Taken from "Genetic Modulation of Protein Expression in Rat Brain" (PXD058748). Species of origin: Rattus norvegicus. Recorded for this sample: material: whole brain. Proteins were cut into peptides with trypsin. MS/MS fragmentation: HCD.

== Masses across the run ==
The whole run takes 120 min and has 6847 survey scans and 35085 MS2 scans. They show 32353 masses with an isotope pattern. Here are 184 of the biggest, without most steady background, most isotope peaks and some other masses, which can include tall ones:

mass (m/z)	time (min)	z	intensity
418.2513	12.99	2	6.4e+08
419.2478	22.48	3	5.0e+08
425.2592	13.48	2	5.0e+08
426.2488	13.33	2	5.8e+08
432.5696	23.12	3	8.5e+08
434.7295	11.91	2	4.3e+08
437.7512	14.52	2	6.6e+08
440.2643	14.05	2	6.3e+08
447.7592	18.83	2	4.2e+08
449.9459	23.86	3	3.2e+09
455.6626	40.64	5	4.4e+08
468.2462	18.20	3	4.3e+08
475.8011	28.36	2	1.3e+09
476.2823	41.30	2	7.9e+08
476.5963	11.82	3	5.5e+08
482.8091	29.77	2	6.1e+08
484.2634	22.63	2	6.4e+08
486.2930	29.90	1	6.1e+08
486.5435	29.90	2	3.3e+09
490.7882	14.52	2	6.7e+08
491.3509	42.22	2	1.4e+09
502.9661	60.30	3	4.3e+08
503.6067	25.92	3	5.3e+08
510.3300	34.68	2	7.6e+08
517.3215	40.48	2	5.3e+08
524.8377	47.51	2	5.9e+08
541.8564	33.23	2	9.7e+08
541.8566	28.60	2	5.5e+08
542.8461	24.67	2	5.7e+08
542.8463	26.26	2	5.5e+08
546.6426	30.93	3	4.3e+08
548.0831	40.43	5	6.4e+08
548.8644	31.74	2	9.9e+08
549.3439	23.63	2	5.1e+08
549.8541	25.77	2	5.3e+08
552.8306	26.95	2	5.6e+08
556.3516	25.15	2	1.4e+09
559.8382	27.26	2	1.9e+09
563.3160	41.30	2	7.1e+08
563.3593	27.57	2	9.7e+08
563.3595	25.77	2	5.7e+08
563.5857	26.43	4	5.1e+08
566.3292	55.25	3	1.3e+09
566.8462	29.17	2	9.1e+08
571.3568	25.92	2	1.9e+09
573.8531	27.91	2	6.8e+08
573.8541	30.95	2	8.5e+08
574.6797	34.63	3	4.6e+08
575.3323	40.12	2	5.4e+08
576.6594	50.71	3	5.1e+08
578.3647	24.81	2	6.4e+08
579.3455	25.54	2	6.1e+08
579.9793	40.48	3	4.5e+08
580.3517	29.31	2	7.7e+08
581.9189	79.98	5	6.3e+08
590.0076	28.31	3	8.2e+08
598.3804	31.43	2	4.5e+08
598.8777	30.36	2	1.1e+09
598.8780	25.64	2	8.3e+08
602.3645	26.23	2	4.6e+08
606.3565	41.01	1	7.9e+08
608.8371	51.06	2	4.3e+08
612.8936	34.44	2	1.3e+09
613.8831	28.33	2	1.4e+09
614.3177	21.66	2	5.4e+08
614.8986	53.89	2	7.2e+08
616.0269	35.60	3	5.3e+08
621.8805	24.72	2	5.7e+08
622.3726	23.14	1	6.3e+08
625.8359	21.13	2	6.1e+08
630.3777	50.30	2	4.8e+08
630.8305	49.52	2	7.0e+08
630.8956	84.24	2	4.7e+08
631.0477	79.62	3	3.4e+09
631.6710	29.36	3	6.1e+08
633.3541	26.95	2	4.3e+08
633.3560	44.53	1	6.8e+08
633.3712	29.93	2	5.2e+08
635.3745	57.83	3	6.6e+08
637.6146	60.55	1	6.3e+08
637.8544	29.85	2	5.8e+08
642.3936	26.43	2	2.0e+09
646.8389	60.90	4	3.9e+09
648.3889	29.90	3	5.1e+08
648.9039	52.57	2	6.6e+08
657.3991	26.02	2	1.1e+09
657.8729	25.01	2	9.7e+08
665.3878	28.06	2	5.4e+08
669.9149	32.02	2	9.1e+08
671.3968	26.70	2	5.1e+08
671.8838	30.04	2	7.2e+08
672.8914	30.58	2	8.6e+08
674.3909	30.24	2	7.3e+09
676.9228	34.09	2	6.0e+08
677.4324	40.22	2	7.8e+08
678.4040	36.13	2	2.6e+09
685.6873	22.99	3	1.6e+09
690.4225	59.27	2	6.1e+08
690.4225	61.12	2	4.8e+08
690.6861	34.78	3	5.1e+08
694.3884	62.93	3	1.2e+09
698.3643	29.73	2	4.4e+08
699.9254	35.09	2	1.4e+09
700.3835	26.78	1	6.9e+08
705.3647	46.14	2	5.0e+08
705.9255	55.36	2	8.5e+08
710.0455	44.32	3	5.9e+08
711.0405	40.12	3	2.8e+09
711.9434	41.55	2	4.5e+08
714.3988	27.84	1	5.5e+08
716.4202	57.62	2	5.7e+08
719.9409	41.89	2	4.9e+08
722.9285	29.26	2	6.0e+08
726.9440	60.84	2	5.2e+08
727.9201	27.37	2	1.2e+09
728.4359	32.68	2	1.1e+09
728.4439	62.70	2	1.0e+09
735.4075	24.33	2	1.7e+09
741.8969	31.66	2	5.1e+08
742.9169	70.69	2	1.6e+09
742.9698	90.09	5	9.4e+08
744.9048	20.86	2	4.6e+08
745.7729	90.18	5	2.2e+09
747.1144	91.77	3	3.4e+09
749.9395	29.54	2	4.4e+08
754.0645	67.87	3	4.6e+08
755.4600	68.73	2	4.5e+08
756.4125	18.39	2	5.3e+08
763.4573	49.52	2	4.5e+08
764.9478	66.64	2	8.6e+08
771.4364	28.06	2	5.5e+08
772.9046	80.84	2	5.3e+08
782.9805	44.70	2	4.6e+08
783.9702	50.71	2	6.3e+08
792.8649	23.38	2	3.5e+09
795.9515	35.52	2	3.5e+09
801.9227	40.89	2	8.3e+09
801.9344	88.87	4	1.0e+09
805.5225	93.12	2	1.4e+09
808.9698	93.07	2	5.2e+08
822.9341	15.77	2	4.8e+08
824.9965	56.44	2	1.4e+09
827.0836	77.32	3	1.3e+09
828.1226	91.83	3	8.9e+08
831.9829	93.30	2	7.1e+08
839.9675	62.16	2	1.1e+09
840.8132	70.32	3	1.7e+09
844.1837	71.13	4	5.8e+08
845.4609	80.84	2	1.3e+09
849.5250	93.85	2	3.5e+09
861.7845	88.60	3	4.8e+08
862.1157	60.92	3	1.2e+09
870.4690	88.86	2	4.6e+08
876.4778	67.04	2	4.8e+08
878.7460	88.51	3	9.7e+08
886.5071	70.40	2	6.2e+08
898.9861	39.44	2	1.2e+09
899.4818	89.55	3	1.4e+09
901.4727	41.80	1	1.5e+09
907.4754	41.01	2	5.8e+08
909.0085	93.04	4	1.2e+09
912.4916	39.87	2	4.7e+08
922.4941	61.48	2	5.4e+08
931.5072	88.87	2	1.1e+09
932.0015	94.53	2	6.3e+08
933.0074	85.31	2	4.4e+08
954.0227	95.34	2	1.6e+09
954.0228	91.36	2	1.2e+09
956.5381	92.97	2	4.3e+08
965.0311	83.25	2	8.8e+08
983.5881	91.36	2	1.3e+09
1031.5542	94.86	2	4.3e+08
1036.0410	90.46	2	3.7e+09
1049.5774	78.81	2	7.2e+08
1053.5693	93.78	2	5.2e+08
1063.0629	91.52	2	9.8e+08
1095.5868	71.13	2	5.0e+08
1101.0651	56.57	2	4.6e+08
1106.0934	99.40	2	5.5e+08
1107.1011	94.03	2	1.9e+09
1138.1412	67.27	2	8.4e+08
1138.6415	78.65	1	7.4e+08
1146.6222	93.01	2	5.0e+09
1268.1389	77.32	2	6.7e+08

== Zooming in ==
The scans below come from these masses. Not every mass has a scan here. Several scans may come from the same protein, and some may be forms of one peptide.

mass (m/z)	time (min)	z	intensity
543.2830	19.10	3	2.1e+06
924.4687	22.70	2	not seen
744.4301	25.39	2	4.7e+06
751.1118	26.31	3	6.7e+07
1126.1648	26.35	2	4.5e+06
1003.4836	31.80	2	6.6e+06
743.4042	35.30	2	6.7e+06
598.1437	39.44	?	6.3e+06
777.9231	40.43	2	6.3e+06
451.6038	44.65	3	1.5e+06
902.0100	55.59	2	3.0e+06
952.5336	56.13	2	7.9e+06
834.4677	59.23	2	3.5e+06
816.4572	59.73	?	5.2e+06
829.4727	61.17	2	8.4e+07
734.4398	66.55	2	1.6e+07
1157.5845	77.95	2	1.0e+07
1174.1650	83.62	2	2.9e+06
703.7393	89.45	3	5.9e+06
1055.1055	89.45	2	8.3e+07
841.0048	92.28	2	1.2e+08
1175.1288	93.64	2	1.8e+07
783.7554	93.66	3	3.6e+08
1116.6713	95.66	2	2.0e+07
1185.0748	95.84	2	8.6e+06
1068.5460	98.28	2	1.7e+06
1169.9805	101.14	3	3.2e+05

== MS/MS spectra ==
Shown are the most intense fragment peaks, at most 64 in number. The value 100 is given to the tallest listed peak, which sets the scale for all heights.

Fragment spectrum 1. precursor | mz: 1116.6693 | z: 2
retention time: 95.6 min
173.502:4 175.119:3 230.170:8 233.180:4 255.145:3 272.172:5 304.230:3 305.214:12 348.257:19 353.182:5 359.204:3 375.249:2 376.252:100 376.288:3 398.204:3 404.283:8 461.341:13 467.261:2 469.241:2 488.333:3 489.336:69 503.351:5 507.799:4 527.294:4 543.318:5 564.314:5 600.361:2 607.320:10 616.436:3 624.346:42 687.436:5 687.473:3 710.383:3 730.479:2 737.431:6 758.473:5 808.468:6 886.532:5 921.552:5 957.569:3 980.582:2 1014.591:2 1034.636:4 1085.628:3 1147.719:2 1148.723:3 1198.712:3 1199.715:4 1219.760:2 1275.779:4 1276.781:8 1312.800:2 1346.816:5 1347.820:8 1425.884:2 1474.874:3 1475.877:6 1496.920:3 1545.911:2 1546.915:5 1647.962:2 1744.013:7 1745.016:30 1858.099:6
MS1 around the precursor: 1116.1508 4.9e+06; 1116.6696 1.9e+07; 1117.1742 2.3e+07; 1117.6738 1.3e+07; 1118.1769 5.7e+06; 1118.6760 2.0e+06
Peak identities:
175.119 y1
255.145 y2-NH3
272.172 y2
305.214 intact tag
348.257 a1
353.182 internal PPAS
359.204 y3
376.252 b1
398.204 internal PTAQ
461.341 a2
469.241 internal PTAQA
489.336 b2
527.294 y5
607.320 y6-NH3
624.346 y6
687.436 b4
730.479 a5
737.431 y7
758.473 b5
808.468 y8
886.532 b6
921.552 y9
957.569 b7
1014.591 b8
1034.636 y10
1085.628 b9
1147.719 y11
1148.723 y11 isotope
1198.712 b10
1199.715 b10 isotope
1275.779 y13
1346.816 y14
1474.874 y15
1545.911 y16
1744.013 y18
Ranked matches: {"[+304.2071]-ALPTAQAGALLLALPPASPR": "99%"}

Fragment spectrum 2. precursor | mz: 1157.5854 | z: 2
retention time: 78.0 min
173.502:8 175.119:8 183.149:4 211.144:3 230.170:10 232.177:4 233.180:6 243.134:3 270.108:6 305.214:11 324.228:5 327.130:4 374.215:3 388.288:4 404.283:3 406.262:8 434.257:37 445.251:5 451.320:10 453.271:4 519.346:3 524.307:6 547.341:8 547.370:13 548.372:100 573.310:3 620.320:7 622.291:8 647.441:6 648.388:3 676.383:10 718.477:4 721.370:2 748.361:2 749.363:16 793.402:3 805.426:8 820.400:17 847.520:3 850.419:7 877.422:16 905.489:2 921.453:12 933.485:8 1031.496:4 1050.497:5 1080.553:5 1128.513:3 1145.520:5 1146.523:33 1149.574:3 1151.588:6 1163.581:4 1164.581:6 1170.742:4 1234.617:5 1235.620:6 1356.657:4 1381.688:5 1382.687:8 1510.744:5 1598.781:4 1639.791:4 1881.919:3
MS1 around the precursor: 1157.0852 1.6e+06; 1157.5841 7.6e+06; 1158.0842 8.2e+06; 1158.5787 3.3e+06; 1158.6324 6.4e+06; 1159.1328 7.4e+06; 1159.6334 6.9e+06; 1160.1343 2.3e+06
Peak identities:
175.119 y1
305.214 intact tag
374.215 y4
406.262 a1
434.257 b1
445.251 y5
519.346 a2
547.341 b2
573.310 y6
648.388 a3
676.383 b3
793.402 y8
805.426 b4
850.419 y9
905.489 a5
921.453 y10
933.485 b5
1050.497 y11
1080.553 b6
1151.588 b7
1163.581 y12
1164.581 y12 isotope
1234.617 y13
1235.620 y13 isotope
1381.688 y14
1382.687 y14 isotope
Ranked matches: {"[+304.2071]-ELEEQFALEAGGYQAGAAR": "99%"}

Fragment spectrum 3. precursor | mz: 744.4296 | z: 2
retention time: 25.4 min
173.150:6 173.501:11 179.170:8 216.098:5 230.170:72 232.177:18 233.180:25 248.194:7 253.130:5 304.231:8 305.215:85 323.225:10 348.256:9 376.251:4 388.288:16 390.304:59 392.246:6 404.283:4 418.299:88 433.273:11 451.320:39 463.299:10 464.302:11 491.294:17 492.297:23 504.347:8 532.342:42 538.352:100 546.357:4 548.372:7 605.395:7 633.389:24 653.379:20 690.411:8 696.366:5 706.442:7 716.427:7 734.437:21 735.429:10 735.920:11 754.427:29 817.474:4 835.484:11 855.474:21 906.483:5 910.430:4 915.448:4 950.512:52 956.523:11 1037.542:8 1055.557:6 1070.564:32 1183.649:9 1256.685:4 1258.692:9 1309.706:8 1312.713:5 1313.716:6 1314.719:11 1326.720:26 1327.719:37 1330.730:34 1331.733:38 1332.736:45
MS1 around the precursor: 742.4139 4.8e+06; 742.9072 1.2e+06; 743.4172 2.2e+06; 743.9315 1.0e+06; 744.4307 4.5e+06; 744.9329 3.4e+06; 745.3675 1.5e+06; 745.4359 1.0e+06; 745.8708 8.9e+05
Peak identities:
216.098 internal NT
305.215 intact tag
390.304 a1
418.299 b1
451.320 y1
504.347 a2
532.342 b2
538.352 y2
605.395 a3
633.389 b3
653.379 y3
706.442 a4
716.427 b4-H2O
734.437 b4
735.429 prec-H2O(2+)
735.920 prec-NH3(2+)
754.427 y4
817.474 b5-H2O
835.484 b5
855.474 y5
950.512 b6
956.523 y6
1037.542 b7
1070.564 y7
Ranked matches: {"[+304.2071]-INTTTDSK[+304.2071]": "99%"}

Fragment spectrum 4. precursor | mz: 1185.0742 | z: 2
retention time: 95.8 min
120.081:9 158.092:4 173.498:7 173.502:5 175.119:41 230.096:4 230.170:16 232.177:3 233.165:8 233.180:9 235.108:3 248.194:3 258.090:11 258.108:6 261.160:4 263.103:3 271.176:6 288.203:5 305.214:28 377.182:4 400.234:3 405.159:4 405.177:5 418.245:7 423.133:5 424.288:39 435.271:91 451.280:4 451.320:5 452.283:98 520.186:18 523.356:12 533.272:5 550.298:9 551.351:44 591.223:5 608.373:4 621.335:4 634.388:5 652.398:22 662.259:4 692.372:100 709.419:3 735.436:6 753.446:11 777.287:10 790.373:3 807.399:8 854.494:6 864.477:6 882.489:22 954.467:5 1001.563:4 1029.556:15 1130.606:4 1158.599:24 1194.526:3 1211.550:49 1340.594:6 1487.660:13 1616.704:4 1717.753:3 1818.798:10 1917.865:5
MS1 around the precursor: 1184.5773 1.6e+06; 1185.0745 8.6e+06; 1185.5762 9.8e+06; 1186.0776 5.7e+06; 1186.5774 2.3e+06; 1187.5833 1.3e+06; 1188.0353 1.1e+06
Peak identities:
120.081 imm. F
158.092 y1-NH3
175.119 y1
230.096 internal PC[+57.0215]-CO
233.165 internal FI-CO
235.108 internal FD-CO
258.090 internal PC[+57.0215]
258.108 internal DAA
261.160 internal FI
263.103 internal FD
271.176 y2-NH3
288.203 y2
305.214 intact tag
405.159 internal PC[+57.0215]F
405.177 internal FDAA
418.245 y3-NH3
423.133 internal C[+57.0215]FD
424.288 a1
435.271 y3
452.283 b1
520.186 internal PC[+57.0215]FD
523.356 a2
533.272 y4-NH3
550.298 y4
551.351 b2
591.223 internal PC[+57.0215]FDA
621.335 y5
634.388 b3-H2O
652.398 b3
662.259 internal PC[+57.0215]FDAA
692.372 y6
735.436 b4-H2O
753.446 b4
790.373 y7-NH3
807.399 y7
854.494 a5
864.477 b5-H2O
882.489 b5
954.467 y8
1001.563 a6
1029.556 b6
1130.606 a7
1158.599 b7
1194.526 y10-NH3
1211.550 y10
1340.594 y11
1487.660 y12
1616.704 y13
1717.753 y14
1818.798 y15
1917.865 y16
Ranked matches: {"[+304.2071]-FVTTEFEPC[+57.0215]FDAADFIR": "99%"}

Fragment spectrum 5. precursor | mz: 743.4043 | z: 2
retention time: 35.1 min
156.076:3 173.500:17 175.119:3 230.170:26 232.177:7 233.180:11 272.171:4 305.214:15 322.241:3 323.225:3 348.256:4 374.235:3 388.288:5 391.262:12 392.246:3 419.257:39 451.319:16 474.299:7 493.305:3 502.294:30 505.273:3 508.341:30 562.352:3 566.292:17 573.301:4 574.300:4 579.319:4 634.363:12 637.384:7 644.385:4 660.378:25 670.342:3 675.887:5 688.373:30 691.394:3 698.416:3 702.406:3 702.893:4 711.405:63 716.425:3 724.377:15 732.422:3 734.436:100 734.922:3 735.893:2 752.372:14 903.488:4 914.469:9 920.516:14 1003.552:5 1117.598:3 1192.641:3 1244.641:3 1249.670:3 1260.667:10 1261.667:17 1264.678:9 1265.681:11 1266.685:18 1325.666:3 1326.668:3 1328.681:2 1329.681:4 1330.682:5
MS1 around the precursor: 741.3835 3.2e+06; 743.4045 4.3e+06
Peak identities:
305.214 intact tag
391.262 a1
419.257 b1
451.319 y1
502.294 b2-CH4SO
508.341 y2
566.292 b2
637.384 y3
688.373 b3-CH4SO
711.405 prec-CH4SO(2+)
716.425 y4-H2O
724.377 a3
734.436 y4
752.372 b3
903.488 y5-NH3
914.469 b5-CH4SO
920.516 y5
1003.552 y6-CH4SO
Ranked matches: {"[+304.2071]-NM[+15.9949]WPEGK[+304.2071]": "99%"}

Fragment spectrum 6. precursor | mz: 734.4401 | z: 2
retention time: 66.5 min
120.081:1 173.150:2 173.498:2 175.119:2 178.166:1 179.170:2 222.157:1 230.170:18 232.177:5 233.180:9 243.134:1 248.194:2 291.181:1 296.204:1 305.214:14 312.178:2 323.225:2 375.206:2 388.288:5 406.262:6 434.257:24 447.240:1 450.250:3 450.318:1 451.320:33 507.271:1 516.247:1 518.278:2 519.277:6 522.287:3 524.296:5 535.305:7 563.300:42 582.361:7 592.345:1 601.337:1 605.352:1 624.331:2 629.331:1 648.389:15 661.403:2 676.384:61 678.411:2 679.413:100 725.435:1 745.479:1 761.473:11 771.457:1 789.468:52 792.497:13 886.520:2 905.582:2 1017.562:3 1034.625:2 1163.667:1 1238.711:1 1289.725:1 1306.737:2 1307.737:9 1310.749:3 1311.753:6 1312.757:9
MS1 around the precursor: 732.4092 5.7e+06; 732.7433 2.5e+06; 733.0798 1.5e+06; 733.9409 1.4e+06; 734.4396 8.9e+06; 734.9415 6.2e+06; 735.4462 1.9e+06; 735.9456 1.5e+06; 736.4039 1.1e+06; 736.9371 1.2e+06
Peak identities:
243.134 internal EL
305.214 intact tag
406.262 a1
434.257 b1
451.320 y1
535.305 a2
563.300 b2
582.361 y2
648.389 a3
661.403 y3-H2O
676.384 b3
679.413 y3
725.435 prec-H2O(2+)
761.473 a4
771.457 b4-H2O
789.468 b4
792.497 y4
886.520 b5
905.582 y5
1017.562 b6
1034.625 y6
Ranked matches: {"[+304.2071]-EELLPMK[+304.2071]": "99%"}

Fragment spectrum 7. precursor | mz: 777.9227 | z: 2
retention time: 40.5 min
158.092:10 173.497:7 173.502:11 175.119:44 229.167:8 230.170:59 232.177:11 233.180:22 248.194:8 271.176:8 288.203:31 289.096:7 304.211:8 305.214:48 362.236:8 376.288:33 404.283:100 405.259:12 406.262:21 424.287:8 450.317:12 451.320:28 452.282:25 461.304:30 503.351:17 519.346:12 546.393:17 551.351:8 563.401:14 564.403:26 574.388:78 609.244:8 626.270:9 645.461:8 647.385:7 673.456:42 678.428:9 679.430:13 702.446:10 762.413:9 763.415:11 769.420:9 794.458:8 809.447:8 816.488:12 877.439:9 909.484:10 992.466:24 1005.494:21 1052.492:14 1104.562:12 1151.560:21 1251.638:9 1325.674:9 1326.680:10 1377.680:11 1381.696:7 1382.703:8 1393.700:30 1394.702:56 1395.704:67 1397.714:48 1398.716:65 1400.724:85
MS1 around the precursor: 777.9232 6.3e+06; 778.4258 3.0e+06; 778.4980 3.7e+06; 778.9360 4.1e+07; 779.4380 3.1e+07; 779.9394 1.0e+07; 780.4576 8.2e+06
Peak identities:
158.092 y1-NH3
175.119 y1
305.214 intact tag
376.288 a1
404.283 b1
503.351 b2
546.393 a3
574.388 b3
609.244 y4-NH3
626.270 y4
702.446 b4
816.488 b5
1052.492 y8
1151.560 y9
Ranked matches: {"[+304.2071]-VVAQNIC[+57.0215]QYR": "99%"}

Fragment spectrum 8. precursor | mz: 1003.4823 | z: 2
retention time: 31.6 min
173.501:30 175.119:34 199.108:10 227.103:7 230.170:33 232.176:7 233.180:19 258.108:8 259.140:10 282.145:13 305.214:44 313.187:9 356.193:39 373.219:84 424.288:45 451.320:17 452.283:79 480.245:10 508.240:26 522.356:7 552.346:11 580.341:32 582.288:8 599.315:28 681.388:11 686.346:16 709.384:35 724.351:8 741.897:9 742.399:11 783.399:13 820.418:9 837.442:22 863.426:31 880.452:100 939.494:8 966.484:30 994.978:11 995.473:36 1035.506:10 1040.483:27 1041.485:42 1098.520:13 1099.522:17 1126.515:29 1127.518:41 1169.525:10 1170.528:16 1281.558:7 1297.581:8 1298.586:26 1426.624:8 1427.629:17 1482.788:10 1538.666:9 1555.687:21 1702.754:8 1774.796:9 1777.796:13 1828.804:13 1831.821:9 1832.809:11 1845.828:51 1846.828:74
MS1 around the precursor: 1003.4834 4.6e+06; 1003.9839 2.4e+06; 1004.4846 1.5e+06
Peak identities:
175.119 y1
199.108 internal PT
227.103 internal PE
258.108 internal QE
259.140 y2-NH3
282.145 internal PPS
305.214 intact tag
356.193 y3-NH3
373.219 y3
424.288 a1
452.283 b1
508.240 internal PPSPE
552.346 a2
580.341 b2
582.288 y5-NH3
599.315 y5
681.388 a3
686.346 y6
709.384 b3
783.399 y7
820.418 b4-NH3
837.442 b4
863.426 y8-NH3
880.452 y8
966.484 b5
994.978 prec-NH3(2+)
1040.483 y9
1098.520 a6
1099.522 a6 isotope
1126.515 b6
1169.525 y10
1297.581 y11
1426.624 y12
Ranked matches: {"[+304.2071]-FQEQEC[+57.0215]PPSPEPTR": "99%"}

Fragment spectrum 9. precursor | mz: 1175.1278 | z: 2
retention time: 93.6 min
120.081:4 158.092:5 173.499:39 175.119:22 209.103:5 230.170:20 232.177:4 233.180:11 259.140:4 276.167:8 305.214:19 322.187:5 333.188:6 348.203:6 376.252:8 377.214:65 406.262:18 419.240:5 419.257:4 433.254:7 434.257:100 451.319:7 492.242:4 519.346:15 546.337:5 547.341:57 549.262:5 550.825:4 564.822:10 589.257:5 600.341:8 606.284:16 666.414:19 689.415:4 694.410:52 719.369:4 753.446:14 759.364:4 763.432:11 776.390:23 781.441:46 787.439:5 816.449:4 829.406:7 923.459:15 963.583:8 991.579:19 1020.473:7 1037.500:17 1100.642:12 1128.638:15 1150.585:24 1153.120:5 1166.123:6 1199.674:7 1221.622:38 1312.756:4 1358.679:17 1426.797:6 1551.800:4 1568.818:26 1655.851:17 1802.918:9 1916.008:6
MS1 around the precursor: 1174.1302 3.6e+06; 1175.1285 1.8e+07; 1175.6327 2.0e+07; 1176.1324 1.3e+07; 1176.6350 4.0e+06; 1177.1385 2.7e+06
Peak identities:
120.081 imm. F
158.092 y1-NH3
175.119 y1
209.103 internal HA
259.140 y2-NH3
276.167 y2
305.214 intact tag
322.187 internal LHA
348.203 internal PLH
377.214 y3
406.262 a1
419.240 internal PLHA
434.257 b1
492.242 y4
519.346 a2
547.341 b2
549.262 y5
589.257 y6-NH3
606.284 y6
666.414 a3
694.410 b3
719.369 y7
753.446 a4
759.364 y8-NH3
763.432 b4-H2O
776.390 y8
781.441 b4
787.439 b11(2+)
923.459 y9
963.583 a6
991.579 b6
1020.473 y10-NH3
1037.500 y10
1100.642 a7
1128.638 b7
1150.585 y11
1166.123 prec-H2O(2+)
1199.674 b8
1221.622 y12
1312.756 b9
1358.679 y13
1426.797 b10
1551.800 y15-NH3
1568.818 y15
1655.851 y16
1802.918 y17
1916.008 y18
Ranked matches: {"[+304.2071]-ELFSPLHALNFGIGGDTTR": "99%"}

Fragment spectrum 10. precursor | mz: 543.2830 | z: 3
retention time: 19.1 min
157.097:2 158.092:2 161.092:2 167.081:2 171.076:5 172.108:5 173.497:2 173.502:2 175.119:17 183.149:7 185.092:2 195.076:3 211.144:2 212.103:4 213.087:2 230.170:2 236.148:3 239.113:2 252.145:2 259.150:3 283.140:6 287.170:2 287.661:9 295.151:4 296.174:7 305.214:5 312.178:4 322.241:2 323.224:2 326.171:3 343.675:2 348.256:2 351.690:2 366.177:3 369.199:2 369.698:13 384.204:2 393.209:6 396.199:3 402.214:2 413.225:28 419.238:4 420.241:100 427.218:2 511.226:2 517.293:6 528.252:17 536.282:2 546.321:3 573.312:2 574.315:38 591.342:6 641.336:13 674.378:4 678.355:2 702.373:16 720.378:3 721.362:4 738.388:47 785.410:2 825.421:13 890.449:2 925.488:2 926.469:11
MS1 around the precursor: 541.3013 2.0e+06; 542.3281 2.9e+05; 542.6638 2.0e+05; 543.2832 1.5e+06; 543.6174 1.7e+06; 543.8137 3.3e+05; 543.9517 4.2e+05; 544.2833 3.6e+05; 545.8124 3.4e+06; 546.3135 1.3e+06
Peak identities:
157.097 internal SP-CO
158.092 y1-NH3
167.081 internal SP-H2O
175.119 y1
183.149 internal PL-CO
185.092 internal SP
211.144 internal PL
239.113 internal TH
283.140 internal PGQ
295.151 y2-NH3
305.214 intact tag
312.178 y2
326.171 internal PLD
369.698 y6(2+)
396.199 y3-NH3
413.225 y3
420.241 b1
427.218 internal PLDT
511.226 y4-NH3
517.293 b2
528.252 y4
546.321 a3
574.315 b3
641.336 y5
674.378 a4
702.373 b4
720.378 y6-H2O
721.362 y6-NH3
738.388 y6
785.410 b5-H2O
825.421 y7
890.449 b6
926.469 y8
Ranked matches: {"[+304.2071]-DPGQTSPLDTHR": "99%"}

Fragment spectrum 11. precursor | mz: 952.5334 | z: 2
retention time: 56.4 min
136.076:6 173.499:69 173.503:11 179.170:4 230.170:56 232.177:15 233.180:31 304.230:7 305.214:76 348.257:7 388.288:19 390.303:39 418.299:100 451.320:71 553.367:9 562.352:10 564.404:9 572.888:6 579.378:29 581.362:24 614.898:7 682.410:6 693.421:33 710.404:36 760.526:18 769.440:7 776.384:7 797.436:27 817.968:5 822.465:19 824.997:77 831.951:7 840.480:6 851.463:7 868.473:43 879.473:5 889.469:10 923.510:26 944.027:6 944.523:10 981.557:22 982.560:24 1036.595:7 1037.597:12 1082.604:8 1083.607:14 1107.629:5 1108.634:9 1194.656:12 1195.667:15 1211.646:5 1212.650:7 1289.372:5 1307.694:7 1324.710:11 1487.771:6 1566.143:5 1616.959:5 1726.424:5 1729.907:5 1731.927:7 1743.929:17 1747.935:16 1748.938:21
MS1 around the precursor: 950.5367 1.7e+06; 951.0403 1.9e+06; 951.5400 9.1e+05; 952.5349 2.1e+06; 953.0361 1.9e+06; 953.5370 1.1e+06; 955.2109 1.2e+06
Peak identities:
136.076 imm. Y
305.214 intact tag
390.303 a1
418.299 b1
451.320 y1
553.367 a2
562.352 y2-NH3
579.378 y2
581.362 b2
682.410 a3
693.421 y3
710.404 b3
769.440 a4
797.436 b4
822.465 y4
840.480 a5
868.473 b5
923.510 y5
944.027 prec-NH3(2+)
944.523 prec-NH3(2+) isotope
981.557 b6
982.560 b6 isotope
1036.595 y6
1082.604 b7
1107.629 y7
1194.656 y8
1195.667 y8 isotope
1211.646 b8
1212.650 b8 isotope
Ranked matches: {"[+304.2071]-LYESALTENQK[+304.2071]": "99%"}

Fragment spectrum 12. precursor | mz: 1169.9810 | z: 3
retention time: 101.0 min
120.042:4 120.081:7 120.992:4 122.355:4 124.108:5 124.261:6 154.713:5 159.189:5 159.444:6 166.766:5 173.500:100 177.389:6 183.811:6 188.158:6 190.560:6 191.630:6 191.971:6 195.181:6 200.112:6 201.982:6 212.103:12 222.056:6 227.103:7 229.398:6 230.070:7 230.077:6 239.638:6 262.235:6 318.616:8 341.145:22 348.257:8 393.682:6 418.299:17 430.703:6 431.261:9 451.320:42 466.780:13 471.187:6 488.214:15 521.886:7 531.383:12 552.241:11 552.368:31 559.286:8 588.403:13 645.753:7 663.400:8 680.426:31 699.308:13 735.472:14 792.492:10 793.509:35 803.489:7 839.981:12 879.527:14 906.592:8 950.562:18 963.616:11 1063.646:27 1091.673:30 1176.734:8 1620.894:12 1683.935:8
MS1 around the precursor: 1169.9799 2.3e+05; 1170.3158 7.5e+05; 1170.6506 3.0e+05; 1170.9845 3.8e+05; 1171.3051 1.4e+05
Peak identities:
120.081 imm. F
212.103 internal PN
227.103 internal PE
230.077 internal DN
341.145 internal NPE
418.299 b1
451.320 y1
488.214 internal PENF
531.383 b2
552.241 internal PNPEN
552.368 y2
588.403 b3
663.400 y3-NH3
680.426 y3
699.308 internal PNPENF
735.472 b4
792.492 b5
793.509 y4
879.527 b6
906.592 y5
950.562 b7
963.616 y6
1063.646 b8
1091.673 y8
1176.734 b9
Ranked matches: {"[+304.2071]-LLGFGSALLDNVDPNPENFVGAGIIQTK[+304.2071]": "99%"}

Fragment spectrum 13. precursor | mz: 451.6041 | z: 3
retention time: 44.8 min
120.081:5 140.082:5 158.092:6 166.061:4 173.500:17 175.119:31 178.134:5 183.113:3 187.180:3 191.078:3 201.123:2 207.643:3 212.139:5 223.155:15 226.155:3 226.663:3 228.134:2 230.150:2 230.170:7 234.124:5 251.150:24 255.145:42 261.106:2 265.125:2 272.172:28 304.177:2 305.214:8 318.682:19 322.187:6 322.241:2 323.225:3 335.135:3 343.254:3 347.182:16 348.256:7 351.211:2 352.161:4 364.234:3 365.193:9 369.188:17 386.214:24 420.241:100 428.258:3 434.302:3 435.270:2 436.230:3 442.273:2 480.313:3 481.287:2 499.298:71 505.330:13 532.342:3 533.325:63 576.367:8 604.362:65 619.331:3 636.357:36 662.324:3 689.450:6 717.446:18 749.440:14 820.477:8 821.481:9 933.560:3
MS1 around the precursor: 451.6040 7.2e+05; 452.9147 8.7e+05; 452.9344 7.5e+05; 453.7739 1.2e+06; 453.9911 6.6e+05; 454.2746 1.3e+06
Peak identities:
158.092 y1-NH3
175.119 y1
223.155 internal LH-CO
228.134 internal LN
251.150 internal LH
255.145 y2-NH3
272.172 y2
305.214 intact tag
318.682 y5(2+)
322.187 internal ALH
364.234 internal LHL
365.193 internal HLN
369.188 y3-NH3
386.214 y3
420.241 b1
435.270 internal IALH
481.287 y4-H2O
499.298 y4
505.330 a2
533.325 b2
576.367 a3
604.362 b3
619.331 y5-NH3
636.357 y5
689.450 a4
717.446 b4
749.440 y6
820.477 y7
933.560 y8
Ranked matches: {"[+304.2071]-DIALHLNPR": "99%"}

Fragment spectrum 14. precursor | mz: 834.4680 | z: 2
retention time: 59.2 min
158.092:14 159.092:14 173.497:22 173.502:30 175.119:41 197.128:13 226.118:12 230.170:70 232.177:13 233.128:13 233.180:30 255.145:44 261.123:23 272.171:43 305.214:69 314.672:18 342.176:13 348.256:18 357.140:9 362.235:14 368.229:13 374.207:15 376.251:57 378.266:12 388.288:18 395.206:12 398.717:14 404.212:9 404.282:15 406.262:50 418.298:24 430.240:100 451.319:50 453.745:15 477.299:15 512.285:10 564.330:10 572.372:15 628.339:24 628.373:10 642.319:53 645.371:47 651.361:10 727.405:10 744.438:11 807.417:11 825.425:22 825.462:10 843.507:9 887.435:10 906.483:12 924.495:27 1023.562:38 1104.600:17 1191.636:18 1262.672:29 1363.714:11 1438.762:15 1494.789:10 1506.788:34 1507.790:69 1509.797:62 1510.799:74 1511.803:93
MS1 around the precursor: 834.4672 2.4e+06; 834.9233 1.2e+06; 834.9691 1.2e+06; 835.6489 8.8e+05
Peak identities:
158.092 y1-NH3
175.119 y1
255.145 y2-NH3
272.171 y2
305.214 intact tag
368.229 y3-NH3
374.207 internal PYL
378.266 a1
406.262 b1
477.299 b2
564.330 b3
628.339 y5-NH3
645.371 y5
651.361 b4
744.438 y6
807.417 b6-H2O
825.425 b6
825.462 prec-H2O(2+)
843.507 y7
906.483 b7-H2O
924.495 b7
1023.562 b8
1104.600 y10
1191.636 y11
1262.672 y12
Ranked matches: {"[+304.2071]-TASSSSVVPYLPR": "99%"}

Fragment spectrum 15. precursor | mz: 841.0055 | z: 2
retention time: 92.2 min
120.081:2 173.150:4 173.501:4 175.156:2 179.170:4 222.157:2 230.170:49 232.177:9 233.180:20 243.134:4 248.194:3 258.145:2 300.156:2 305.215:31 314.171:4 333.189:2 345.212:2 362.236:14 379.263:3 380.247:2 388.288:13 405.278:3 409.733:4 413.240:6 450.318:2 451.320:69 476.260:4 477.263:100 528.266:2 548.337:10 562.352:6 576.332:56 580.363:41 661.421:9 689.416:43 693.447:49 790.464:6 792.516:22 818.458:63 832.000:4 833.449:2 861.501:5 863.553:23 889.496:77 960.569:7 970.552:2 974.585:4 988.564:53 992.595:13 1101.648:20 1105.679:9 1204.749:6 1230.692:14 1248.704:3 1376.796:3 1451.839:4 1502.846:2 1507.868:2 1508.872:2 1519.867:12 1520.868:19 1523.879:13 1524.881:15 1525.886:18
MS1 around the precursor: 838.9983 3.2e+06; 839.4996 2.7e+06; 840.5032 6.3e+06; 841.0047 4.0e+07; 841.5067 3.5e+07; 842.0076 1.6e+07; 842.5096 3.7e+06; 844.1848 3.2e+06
Peak identities:
243.134 internal LE
300.156 internal EAV
305.215 intact tag
314.171 internal LEA
362.236 b1
413.240 internal VLEA
451.320 y1
477.263 b2
548.337 a3
562.352 y2-H2O
576.332 b3
580.363 y2
661.421 a4
689.416 b4
693.447 y3
790.464 a5
792.516 y4
818.458 b5
832.000 prec-H2O(2+)
861.501 a6
863.553 y5
889.496 b6
960.569 a7
970.552 b7-H2O
974.585 y6-H2O
988.564 b7
992.595 y6
1101.648 b8
1105.679 y7
1204.749 y8
1230.692 b9
Ranked matches: {"[+304.2071]-GDVLEAVLEK[+304.2071]": "99%"}

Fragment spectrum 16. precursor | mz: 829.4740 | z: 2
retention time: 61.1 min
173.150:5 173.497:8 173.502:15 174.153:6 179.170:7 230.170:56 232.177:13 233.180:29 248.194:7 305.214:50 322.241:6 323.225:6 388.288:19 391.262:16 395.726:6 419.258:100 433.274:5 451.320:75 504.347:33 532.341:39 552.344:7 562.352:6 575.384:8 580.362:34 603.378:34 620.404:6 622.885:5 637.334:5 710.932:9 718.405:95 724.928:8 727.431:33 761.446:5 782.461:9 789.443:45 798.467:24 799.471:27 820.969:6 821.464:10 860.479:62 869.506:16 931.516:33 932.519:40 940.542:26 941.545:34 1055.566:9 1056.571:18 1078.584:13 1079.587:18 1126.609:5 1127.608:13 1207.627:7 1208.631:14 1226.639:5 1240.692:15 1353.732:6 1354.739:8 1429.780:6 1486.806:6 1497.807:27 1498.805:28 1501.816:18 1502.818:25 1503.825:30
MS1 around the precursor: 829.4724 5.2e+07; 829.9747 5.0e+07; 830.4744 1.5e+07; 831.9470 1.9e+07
Peak identities:
305.214 intact tag
391.262 a1
419.258 b1
451.320 y1
504.347 a2
532.341 b2
562.352 y2-H2O
575.384 a3
580.362 y2
603.378 b3
718.405 b4
727.431 y3
761.446 a5
789.443 b5
798.467 y4
860.479 b6
869.506 y5
931.516 b7
940.542 y6
1055.566 y7
1078.584 b8
1126.609 y8
1207.627 b9
Ranked matches: {"[+304.2071]-NLADAAAFEK[+304.2071]": "99%"}

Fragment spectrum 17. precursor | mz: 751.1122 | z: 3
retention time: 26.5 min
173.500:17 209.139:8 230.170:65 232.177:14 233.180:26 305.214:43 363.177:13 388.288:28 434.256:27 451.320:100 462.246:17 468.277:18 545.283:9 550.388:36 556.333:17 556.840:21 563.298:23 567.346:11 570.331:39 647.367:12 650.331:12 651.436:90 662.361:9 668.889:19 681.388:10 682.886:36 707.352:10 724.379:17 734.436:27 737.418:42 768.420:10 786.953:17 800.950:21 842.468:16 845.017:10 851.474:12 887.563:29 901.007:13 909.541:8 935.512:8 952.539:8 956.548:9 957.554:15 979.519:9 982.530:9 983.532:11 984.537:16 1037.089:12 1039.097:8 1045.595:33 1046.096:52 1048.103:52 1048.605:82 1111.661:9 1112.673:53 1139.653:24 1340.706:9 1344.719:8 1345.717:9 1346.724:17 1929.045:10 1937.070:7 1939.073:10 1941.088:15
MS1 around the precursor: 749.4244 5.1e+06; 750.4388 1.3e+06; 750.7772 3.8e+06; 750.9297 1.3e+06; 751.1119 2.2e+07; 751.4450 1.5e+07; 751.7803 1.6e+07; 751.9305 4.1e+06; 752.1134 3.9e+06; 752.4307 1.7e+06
Peak identities:
305.214 intact tag
363.177 internal PGAH
434.256 b1
451.320 y1
462.246 internal PGAHV
545.283 b2-H2O
550.388 y2
556.840 y8(2+)
563.298 b2
570.331 b5(2+)
647.367 b7(2+)
650.331 b3
651.436 y3
682.886 b8(2+)
707.352 b4
800.950 b10(2+)
842.468 b11-H2O(2+)
845.017 y11(2+)
851.474 b11(2+)
887.563 y5
901.007 b12(2+)
909.541 y12(2+)
1111.661 a5
1112.673 y8
1139.653 b5
Ranked matches: {"[+304.2071]-EESGK[+304.2071]PGAHVTVK[+304.2071]": "99%"}

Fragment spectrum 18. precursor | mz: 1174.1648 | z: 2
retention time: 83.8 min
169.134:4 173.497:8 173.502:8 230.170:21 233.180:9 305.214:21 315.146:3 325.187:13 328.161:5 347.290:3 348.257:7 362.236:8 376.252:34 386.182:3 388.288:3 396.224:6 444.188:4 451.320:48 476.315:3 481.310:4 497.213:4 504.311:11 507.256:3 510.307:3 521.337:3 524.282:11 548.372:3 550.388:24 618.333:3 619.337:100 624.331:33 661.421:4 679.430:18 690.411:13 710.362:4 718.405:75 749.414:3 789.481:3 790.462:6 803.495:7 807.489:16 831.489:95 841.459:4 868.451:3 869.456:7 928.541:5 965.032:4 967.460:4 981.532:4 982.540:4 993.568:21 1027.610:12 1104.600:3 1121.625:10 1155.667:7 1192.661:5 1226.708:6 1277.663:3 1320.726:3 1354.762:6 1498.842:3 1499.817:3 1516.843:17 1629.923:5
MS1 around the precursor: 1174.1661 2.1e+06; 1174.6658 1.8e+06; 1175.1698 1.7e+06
Peak identities:
305.214 intact tag
315.146 internal QW
325.187 internal PVQ
328.161 internal QAQ
348.257 a1
376.252 b1
386.182 internal AQW
396.224 internal PVQA
444.188 internal WQE
451.320 y1
476.315 a2
504.311 b2
524.282 internal PVQAQ
550.388 y2
619.337 b3
661.421 y3-H2O
679.430 y3
690.411 a4
710.362 internal PVQAQW
718.405 b4
789.481 y4-H2O
790.462 y4-NH3
803.495 a5
807.489 y4
831.489 b5
928.541 b6
993.568 y5
1027.610 b7
1104.600 y6-NH3
1121.625 y6
1155.667 b8
1192.661 y7
1226.708 b9
1320.726 y8
1354.762 b10
1498.842 y10-H2O
1499.817 y10-NH3
1516.843 y10
1629.923 y11
Ranked matches: {"[+304.2071]-AQDVLPVQAQWQEVK[+304.2071]": "99%"}

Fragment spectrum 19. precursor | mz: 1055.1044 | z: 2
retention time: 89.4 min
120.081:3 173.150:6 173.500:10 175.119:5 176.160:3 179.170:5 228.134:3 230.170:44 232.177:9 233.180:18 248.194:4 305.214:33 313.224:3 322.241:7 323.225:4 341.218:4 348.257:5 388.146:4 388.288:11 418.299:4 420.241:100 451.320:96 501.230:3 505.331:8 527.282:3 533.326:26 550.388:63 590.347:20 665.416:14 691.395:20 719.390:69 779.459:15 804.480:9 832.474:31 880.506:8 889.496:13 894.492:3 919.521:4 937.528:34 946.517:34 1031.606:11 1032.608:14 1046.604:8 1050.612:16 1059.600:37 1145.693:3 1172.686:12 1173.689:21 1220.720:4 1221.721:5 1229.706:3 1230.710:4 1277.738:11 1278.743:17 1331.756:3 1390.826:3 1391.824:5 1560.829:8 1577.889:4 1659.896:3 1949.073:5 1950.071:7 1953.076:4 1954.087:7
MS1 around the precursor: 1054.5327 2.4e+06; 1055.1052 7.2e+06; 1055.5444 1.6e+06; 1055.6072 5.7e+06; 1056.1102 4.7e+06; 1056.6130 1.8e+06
Peak identities:
228.134 internal IGG
305.214 intact tag
341.218 internal IGGI
388.146 internal GTND
420.241 b1
451.320 y1
505.331 a2
533.326 b2
550.388 y2
590.347 b3
665.416 y3
691.395 a4
719.390 b4
779.459 y4
804.480 a5
832.474 b5
880.506 y5
889.496 b6
919.521 y6-H2O
937.528 y6
946.517 b7
1031.606 a8
1032.608 y7-H2O
1050.612 y7
1059.600 b8
1145.693 y8-H2O
1172.686 b9
1220.720 y9
1221.721 y9 isotope
1229.706 b10
1230.710 b10 isotope
1277.738 y10
1278.743 y10 isotope
1390.826 y11
1391.824 y11 isotope
Ranked matches: {"[+304.2071]-DLGEIGGIIGTNDVK[+304.2071]": "99%"}

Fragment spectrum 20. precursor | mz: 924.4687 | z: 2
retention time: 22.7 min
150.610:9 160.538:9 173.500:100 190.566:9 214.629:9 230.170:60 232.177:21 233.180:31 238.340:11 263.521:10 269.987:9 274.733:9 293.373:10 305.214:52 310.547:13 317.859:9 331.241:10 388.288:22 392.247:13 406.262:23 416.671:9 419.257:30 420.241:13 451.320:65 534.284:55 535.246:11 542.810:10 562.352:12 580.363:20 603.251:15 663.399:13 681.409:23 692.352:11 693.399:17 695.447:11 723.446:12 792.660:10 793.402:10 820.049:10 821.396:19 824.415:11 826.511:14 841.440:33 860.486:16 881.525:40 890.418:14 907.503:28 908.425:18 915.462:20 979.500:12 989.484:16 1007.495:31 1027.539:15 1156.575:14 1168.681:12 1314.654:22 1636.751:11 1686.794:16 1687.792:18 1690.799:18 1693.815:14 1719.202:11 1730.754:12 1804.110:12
Peak identities:
305.214 intact tag
419.257 b1
451.320 y1
534.284 b2
562.352 y2-H2O
580.363 y2
663.399 y3-H2O
681.409 y3
692.352 b4
793.402 a5
821.396 b5
824.415 y4-NH3
841.440 y4
890.418 b6-H2O
908.425 b6
915.462 prec-H2O(2+)
979.500 a7
989.484 b7-H2O
1007.495 b7
1027.539 y6
1156.575 y7
1314.654 y9
Ranked matches: {"[+304.2071]-NDGTESVC[+57.0215]TEK[+304.2071]": "99%"}

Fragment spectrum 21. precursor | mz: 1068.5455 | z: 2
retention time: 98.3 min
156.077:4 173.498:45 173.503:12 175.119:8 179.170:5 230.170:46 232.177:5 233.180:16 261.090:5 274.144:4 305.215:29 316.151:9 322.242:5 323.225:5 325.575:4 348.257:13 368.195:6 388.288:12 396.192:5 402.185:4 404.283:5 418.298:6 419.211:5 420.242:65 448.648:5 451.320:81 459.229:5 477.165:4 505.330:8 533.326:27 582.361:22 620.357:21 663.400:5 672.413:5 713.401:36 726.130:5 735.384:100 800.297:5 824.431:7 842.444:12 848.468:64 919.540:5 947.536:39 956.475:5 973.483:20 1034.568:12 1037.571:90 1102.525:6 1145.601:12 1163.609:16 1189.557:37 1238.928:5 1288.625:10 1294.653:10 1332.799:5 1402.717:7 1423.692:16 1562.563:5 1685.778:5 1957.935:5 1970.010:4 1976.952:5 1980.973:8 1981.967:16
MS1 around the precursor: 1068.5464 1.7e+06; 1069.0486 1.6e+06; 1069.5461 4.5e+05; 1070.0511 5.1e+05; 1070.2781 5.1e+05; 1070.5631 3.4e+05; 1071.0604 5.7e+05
Peak identities:
261.090 internal EM
305.215 intact tag
316.151 internal LSD
420.242 b1
451.320 y1
477.165 internal SEME
505.330 a2
533.326 b2
582.361 y2
620.357 b3
713.401 y3
735.384 b4
824.431 y4-H2O
842.444 y4
848.468 b5
919.540 a6
947.536 b6
973.483 y5
1034.568 b7
1102.525 y6
1145.601 b8-H2O
1163.609 b8
1189.557 y7
1288.625 y8
1294.653 b9
1423.692 b10
1685.778 b12
Ranked matches: {"[+304.2071]-DLSDLVSEMEMMK[+304.2071]": "99%"}

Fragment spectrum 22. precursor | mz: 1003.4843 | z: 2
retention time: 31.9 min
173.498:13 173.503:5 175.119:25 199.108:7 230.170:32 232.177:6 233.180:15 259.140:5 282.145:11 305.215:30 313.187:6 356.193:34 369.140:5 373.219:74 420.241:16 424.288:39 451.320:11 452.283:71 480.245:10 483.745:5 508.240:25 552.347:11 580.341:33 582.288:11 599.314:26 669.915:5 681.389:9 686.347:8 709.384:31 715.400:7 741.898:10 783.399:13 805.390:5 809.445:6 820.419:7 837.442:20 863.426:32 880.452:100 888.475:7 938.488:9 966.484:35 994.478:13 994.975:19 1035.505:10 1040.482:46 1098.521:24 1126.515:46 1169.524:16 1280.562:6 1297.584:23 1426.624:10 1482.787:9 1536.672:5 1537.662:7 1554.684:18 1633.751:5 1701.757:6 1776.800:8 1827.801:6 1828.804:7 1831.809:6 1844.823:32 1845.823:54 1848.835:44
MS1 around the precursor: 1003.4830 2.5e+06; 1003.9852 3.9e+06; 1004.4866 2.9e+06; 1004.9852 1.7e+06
The same precursor as scan 8 and at about the same time. The peaks in common include scan 8's y5, y6, y7, y8, y9, y10, y11 and y12.
Peak identities:
175.119 y1
199.108 internal PT
259.140 y2-NH3
282.145 internal PPS
305.215 intact tag
356.193 y3-NH3
373.219 y3
424.288 a1
452.283 b1
508.240 internal PPSPE
552.347 a2
580.341 b2
582.288 y5-NH3
599.314 y5
681.389 a3
686.347 y6
709.384 b3
783.399 y7
809.445 a4
820.419 b4-NH3
837.442 b4
863.426 y8-NH3
880.452 y8
938.488 a5
966.484 b5
994.478 prec-H2O(2+)
994.975 prec-NH3(2+)
1040.482 y9
1098.521 a6
1126.515 b6
1169.524 y10
1280.562 y11-NH3
1297.584 y11
1426.624 y12
1536.672 y13-H2O
1537.662 y13-NH3
1554.684 y13
1633.751 b11
Ranked matches: {"[+304.2071]-FQEQEC[+57.0215]PPSPEPTR": "99%"}

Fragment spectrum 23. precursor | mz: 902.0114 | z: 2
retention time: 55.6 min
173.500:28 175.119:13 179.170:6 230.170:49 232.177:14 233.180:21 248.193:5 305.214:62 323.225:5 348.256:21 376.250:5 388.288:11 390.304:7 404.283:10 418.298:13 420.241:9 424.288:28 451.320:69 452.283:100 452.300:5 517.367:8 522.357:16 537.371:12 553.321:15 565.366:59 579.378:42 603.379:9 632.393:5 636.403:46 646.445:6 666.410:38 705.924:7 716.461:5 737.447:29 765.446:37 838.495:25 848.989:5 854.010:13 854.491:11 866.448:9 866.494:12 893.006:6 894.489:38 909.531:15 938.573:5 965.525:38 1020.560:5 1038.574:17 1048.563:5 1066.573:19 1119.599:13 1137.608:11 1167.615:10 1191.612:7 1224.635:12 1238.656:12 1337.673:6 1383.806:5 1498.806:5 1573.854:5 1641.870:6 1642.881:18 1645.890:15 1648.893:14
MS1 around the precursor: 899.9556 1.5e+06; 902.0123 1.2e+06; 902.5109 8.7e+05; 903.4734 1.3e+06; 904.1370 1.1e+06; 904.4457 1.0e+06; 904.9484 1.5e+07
Peak identities:
305.214 intact tag
424.288 a1
451.320 y1
452.283 b1
522.357 y2
537.371 a2
565.366 b2
579.378 y3
636.403 b3
666.410 y4
737.447 y5
765.446 b4
838.495 y6
866.494 a5
893.006 prec-H2O(2+)
894.489 b5
909.531 y7
965.525 b6
1020.560 y8-H2O
1038.574 y8
1048.563 b7-H2O
1066.573 b7
1119.599 b8-H2O
1137.608 b8
1167.615 y9
1224.635 b9
1238.656 y10
Ranked matches: {"[+304.2071]-FIAEEATASGAK[+304.2071]": "99%"}

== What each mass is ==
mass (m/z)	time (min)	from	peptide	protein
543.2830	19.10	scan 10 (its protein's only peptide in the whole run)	[+304.2071]-DPGQTSPLDTHR	Plekha6 (rests on one peptide)
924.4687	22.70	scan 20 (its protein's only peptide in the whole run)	[+304.2071]-NDGTESVC[+57.0215]TEK[+304.2071]	Gtf3c5 (rests on one peptide)
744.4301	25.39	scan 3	[+304.2071]-INTTTDSK[+304.2071]	Abl2
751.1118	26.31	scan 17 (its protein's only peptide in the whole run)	[+304.2071]-EESGK[+304.2071]PGAHVTVK[+304.2071]	Hnrnpa2b1 (rests on one peptide)
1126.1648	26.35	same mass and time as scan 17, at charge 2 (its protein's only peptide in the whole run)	[+304.2071]-EESGK[+304.2071]PGAHVTVK[+304.2071]	Hnrnpa2b1 (rests on one peptide)
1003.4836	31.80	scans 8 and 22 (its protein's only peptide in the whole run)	[+304.2071]-FQEQEC[+57.0215]PPSPEPTR	Rras2 (rests on one peptide)
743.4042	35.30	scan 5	[+304.2071]-NM[+15.9949]WPEGK[+304.2071]	Myo1d
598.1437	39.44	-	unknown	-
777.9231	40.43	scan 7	[+304.2071]-VVAQNIC[+57.0215]QYR	Ccar2
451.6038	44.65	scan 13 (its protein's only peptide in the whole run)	[+304.2071]-DIALHLNPR	Lgals8 (rests on one peptide)
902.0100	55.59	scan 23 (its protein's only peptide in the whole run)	[+304.2071]-FIAEEATASGAK[+304.2071]	Impa2 (rests on one peptide)
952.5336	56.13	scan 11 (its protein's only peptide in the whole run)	[+304.2071]-LYESALTENQK[+304.2071]	Ppp1r12b (rests on one peptide)
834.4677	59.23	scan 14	[+304.2071]-TASSSSVVPYLPR	Abl2
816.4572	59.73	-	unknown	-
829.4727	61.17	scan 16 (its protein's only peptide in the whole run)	[+304.2071]-NLADAAAFEK[+304.2071]	Adgrl1 (rests on one peptide)
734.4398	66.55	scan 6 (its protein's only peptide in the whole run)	[+304.2071]-EELLPMK[+304.2071]	Complement C2 (Q7TP05) (rests on one peptide)
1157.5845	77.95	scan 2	[+304.2071]-ELEEQFALEAGGYQAGAAR	Prph
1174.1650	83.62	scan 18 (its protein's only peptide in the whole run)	[+304.2071]-AQDVLPVQAQWQEVK[+304.2071]	Cog1 (rests on one peptide)
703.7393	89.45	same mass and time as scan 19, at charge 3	[+304.2071]-DLGEIGGIIGTNDVK[+304.2071]	Kif5c
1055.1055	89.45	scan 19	[+304.2071]-DLGEIGGIIGTNDVK[+304.2071]	Kif5c
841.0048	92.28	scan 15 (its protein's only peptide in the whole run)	[+304.2071]-GDVLEAVLEK[+304.2071]	Rtn3 (rests on one peptide)
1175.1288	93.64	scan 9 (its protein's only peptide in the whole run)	[+304.2071]-ELFSPLHALNFGIGGDTTR	Pafah1b2 (rests on one peptide)
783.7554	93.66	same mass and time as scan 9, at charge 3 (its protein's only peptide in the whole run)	[+304.2071]-ELFSPLHALNFGIGGDTTR	Pafah1b2 (rests on one peptide)
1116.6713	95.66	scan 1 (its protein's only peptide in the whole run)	[+304.2071]-ALPTAQAGALLLALPPASPR	Irgq (rests on one peptide)
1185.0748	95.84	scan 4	[+304.2071]-FVTTEFEPC[+57.0215]FDAADFIR	Gatm
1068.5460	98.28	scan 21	[+304.2071]-DLSDLVSEMEMMK[+304.2071]	Fgfr2
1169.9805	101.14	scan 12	[+304.2071]-LLGFGSALLDNVDPNPENFVGAGIIQTK[+304.2071]	Ap2a1

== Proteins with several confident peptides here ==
- Scans 3 and 14: 2 peptides of Tyrosine-protein kinase (Abl2, F1M0N1). These scans cover residues 220-227 and 557-569 of its 1208 residues.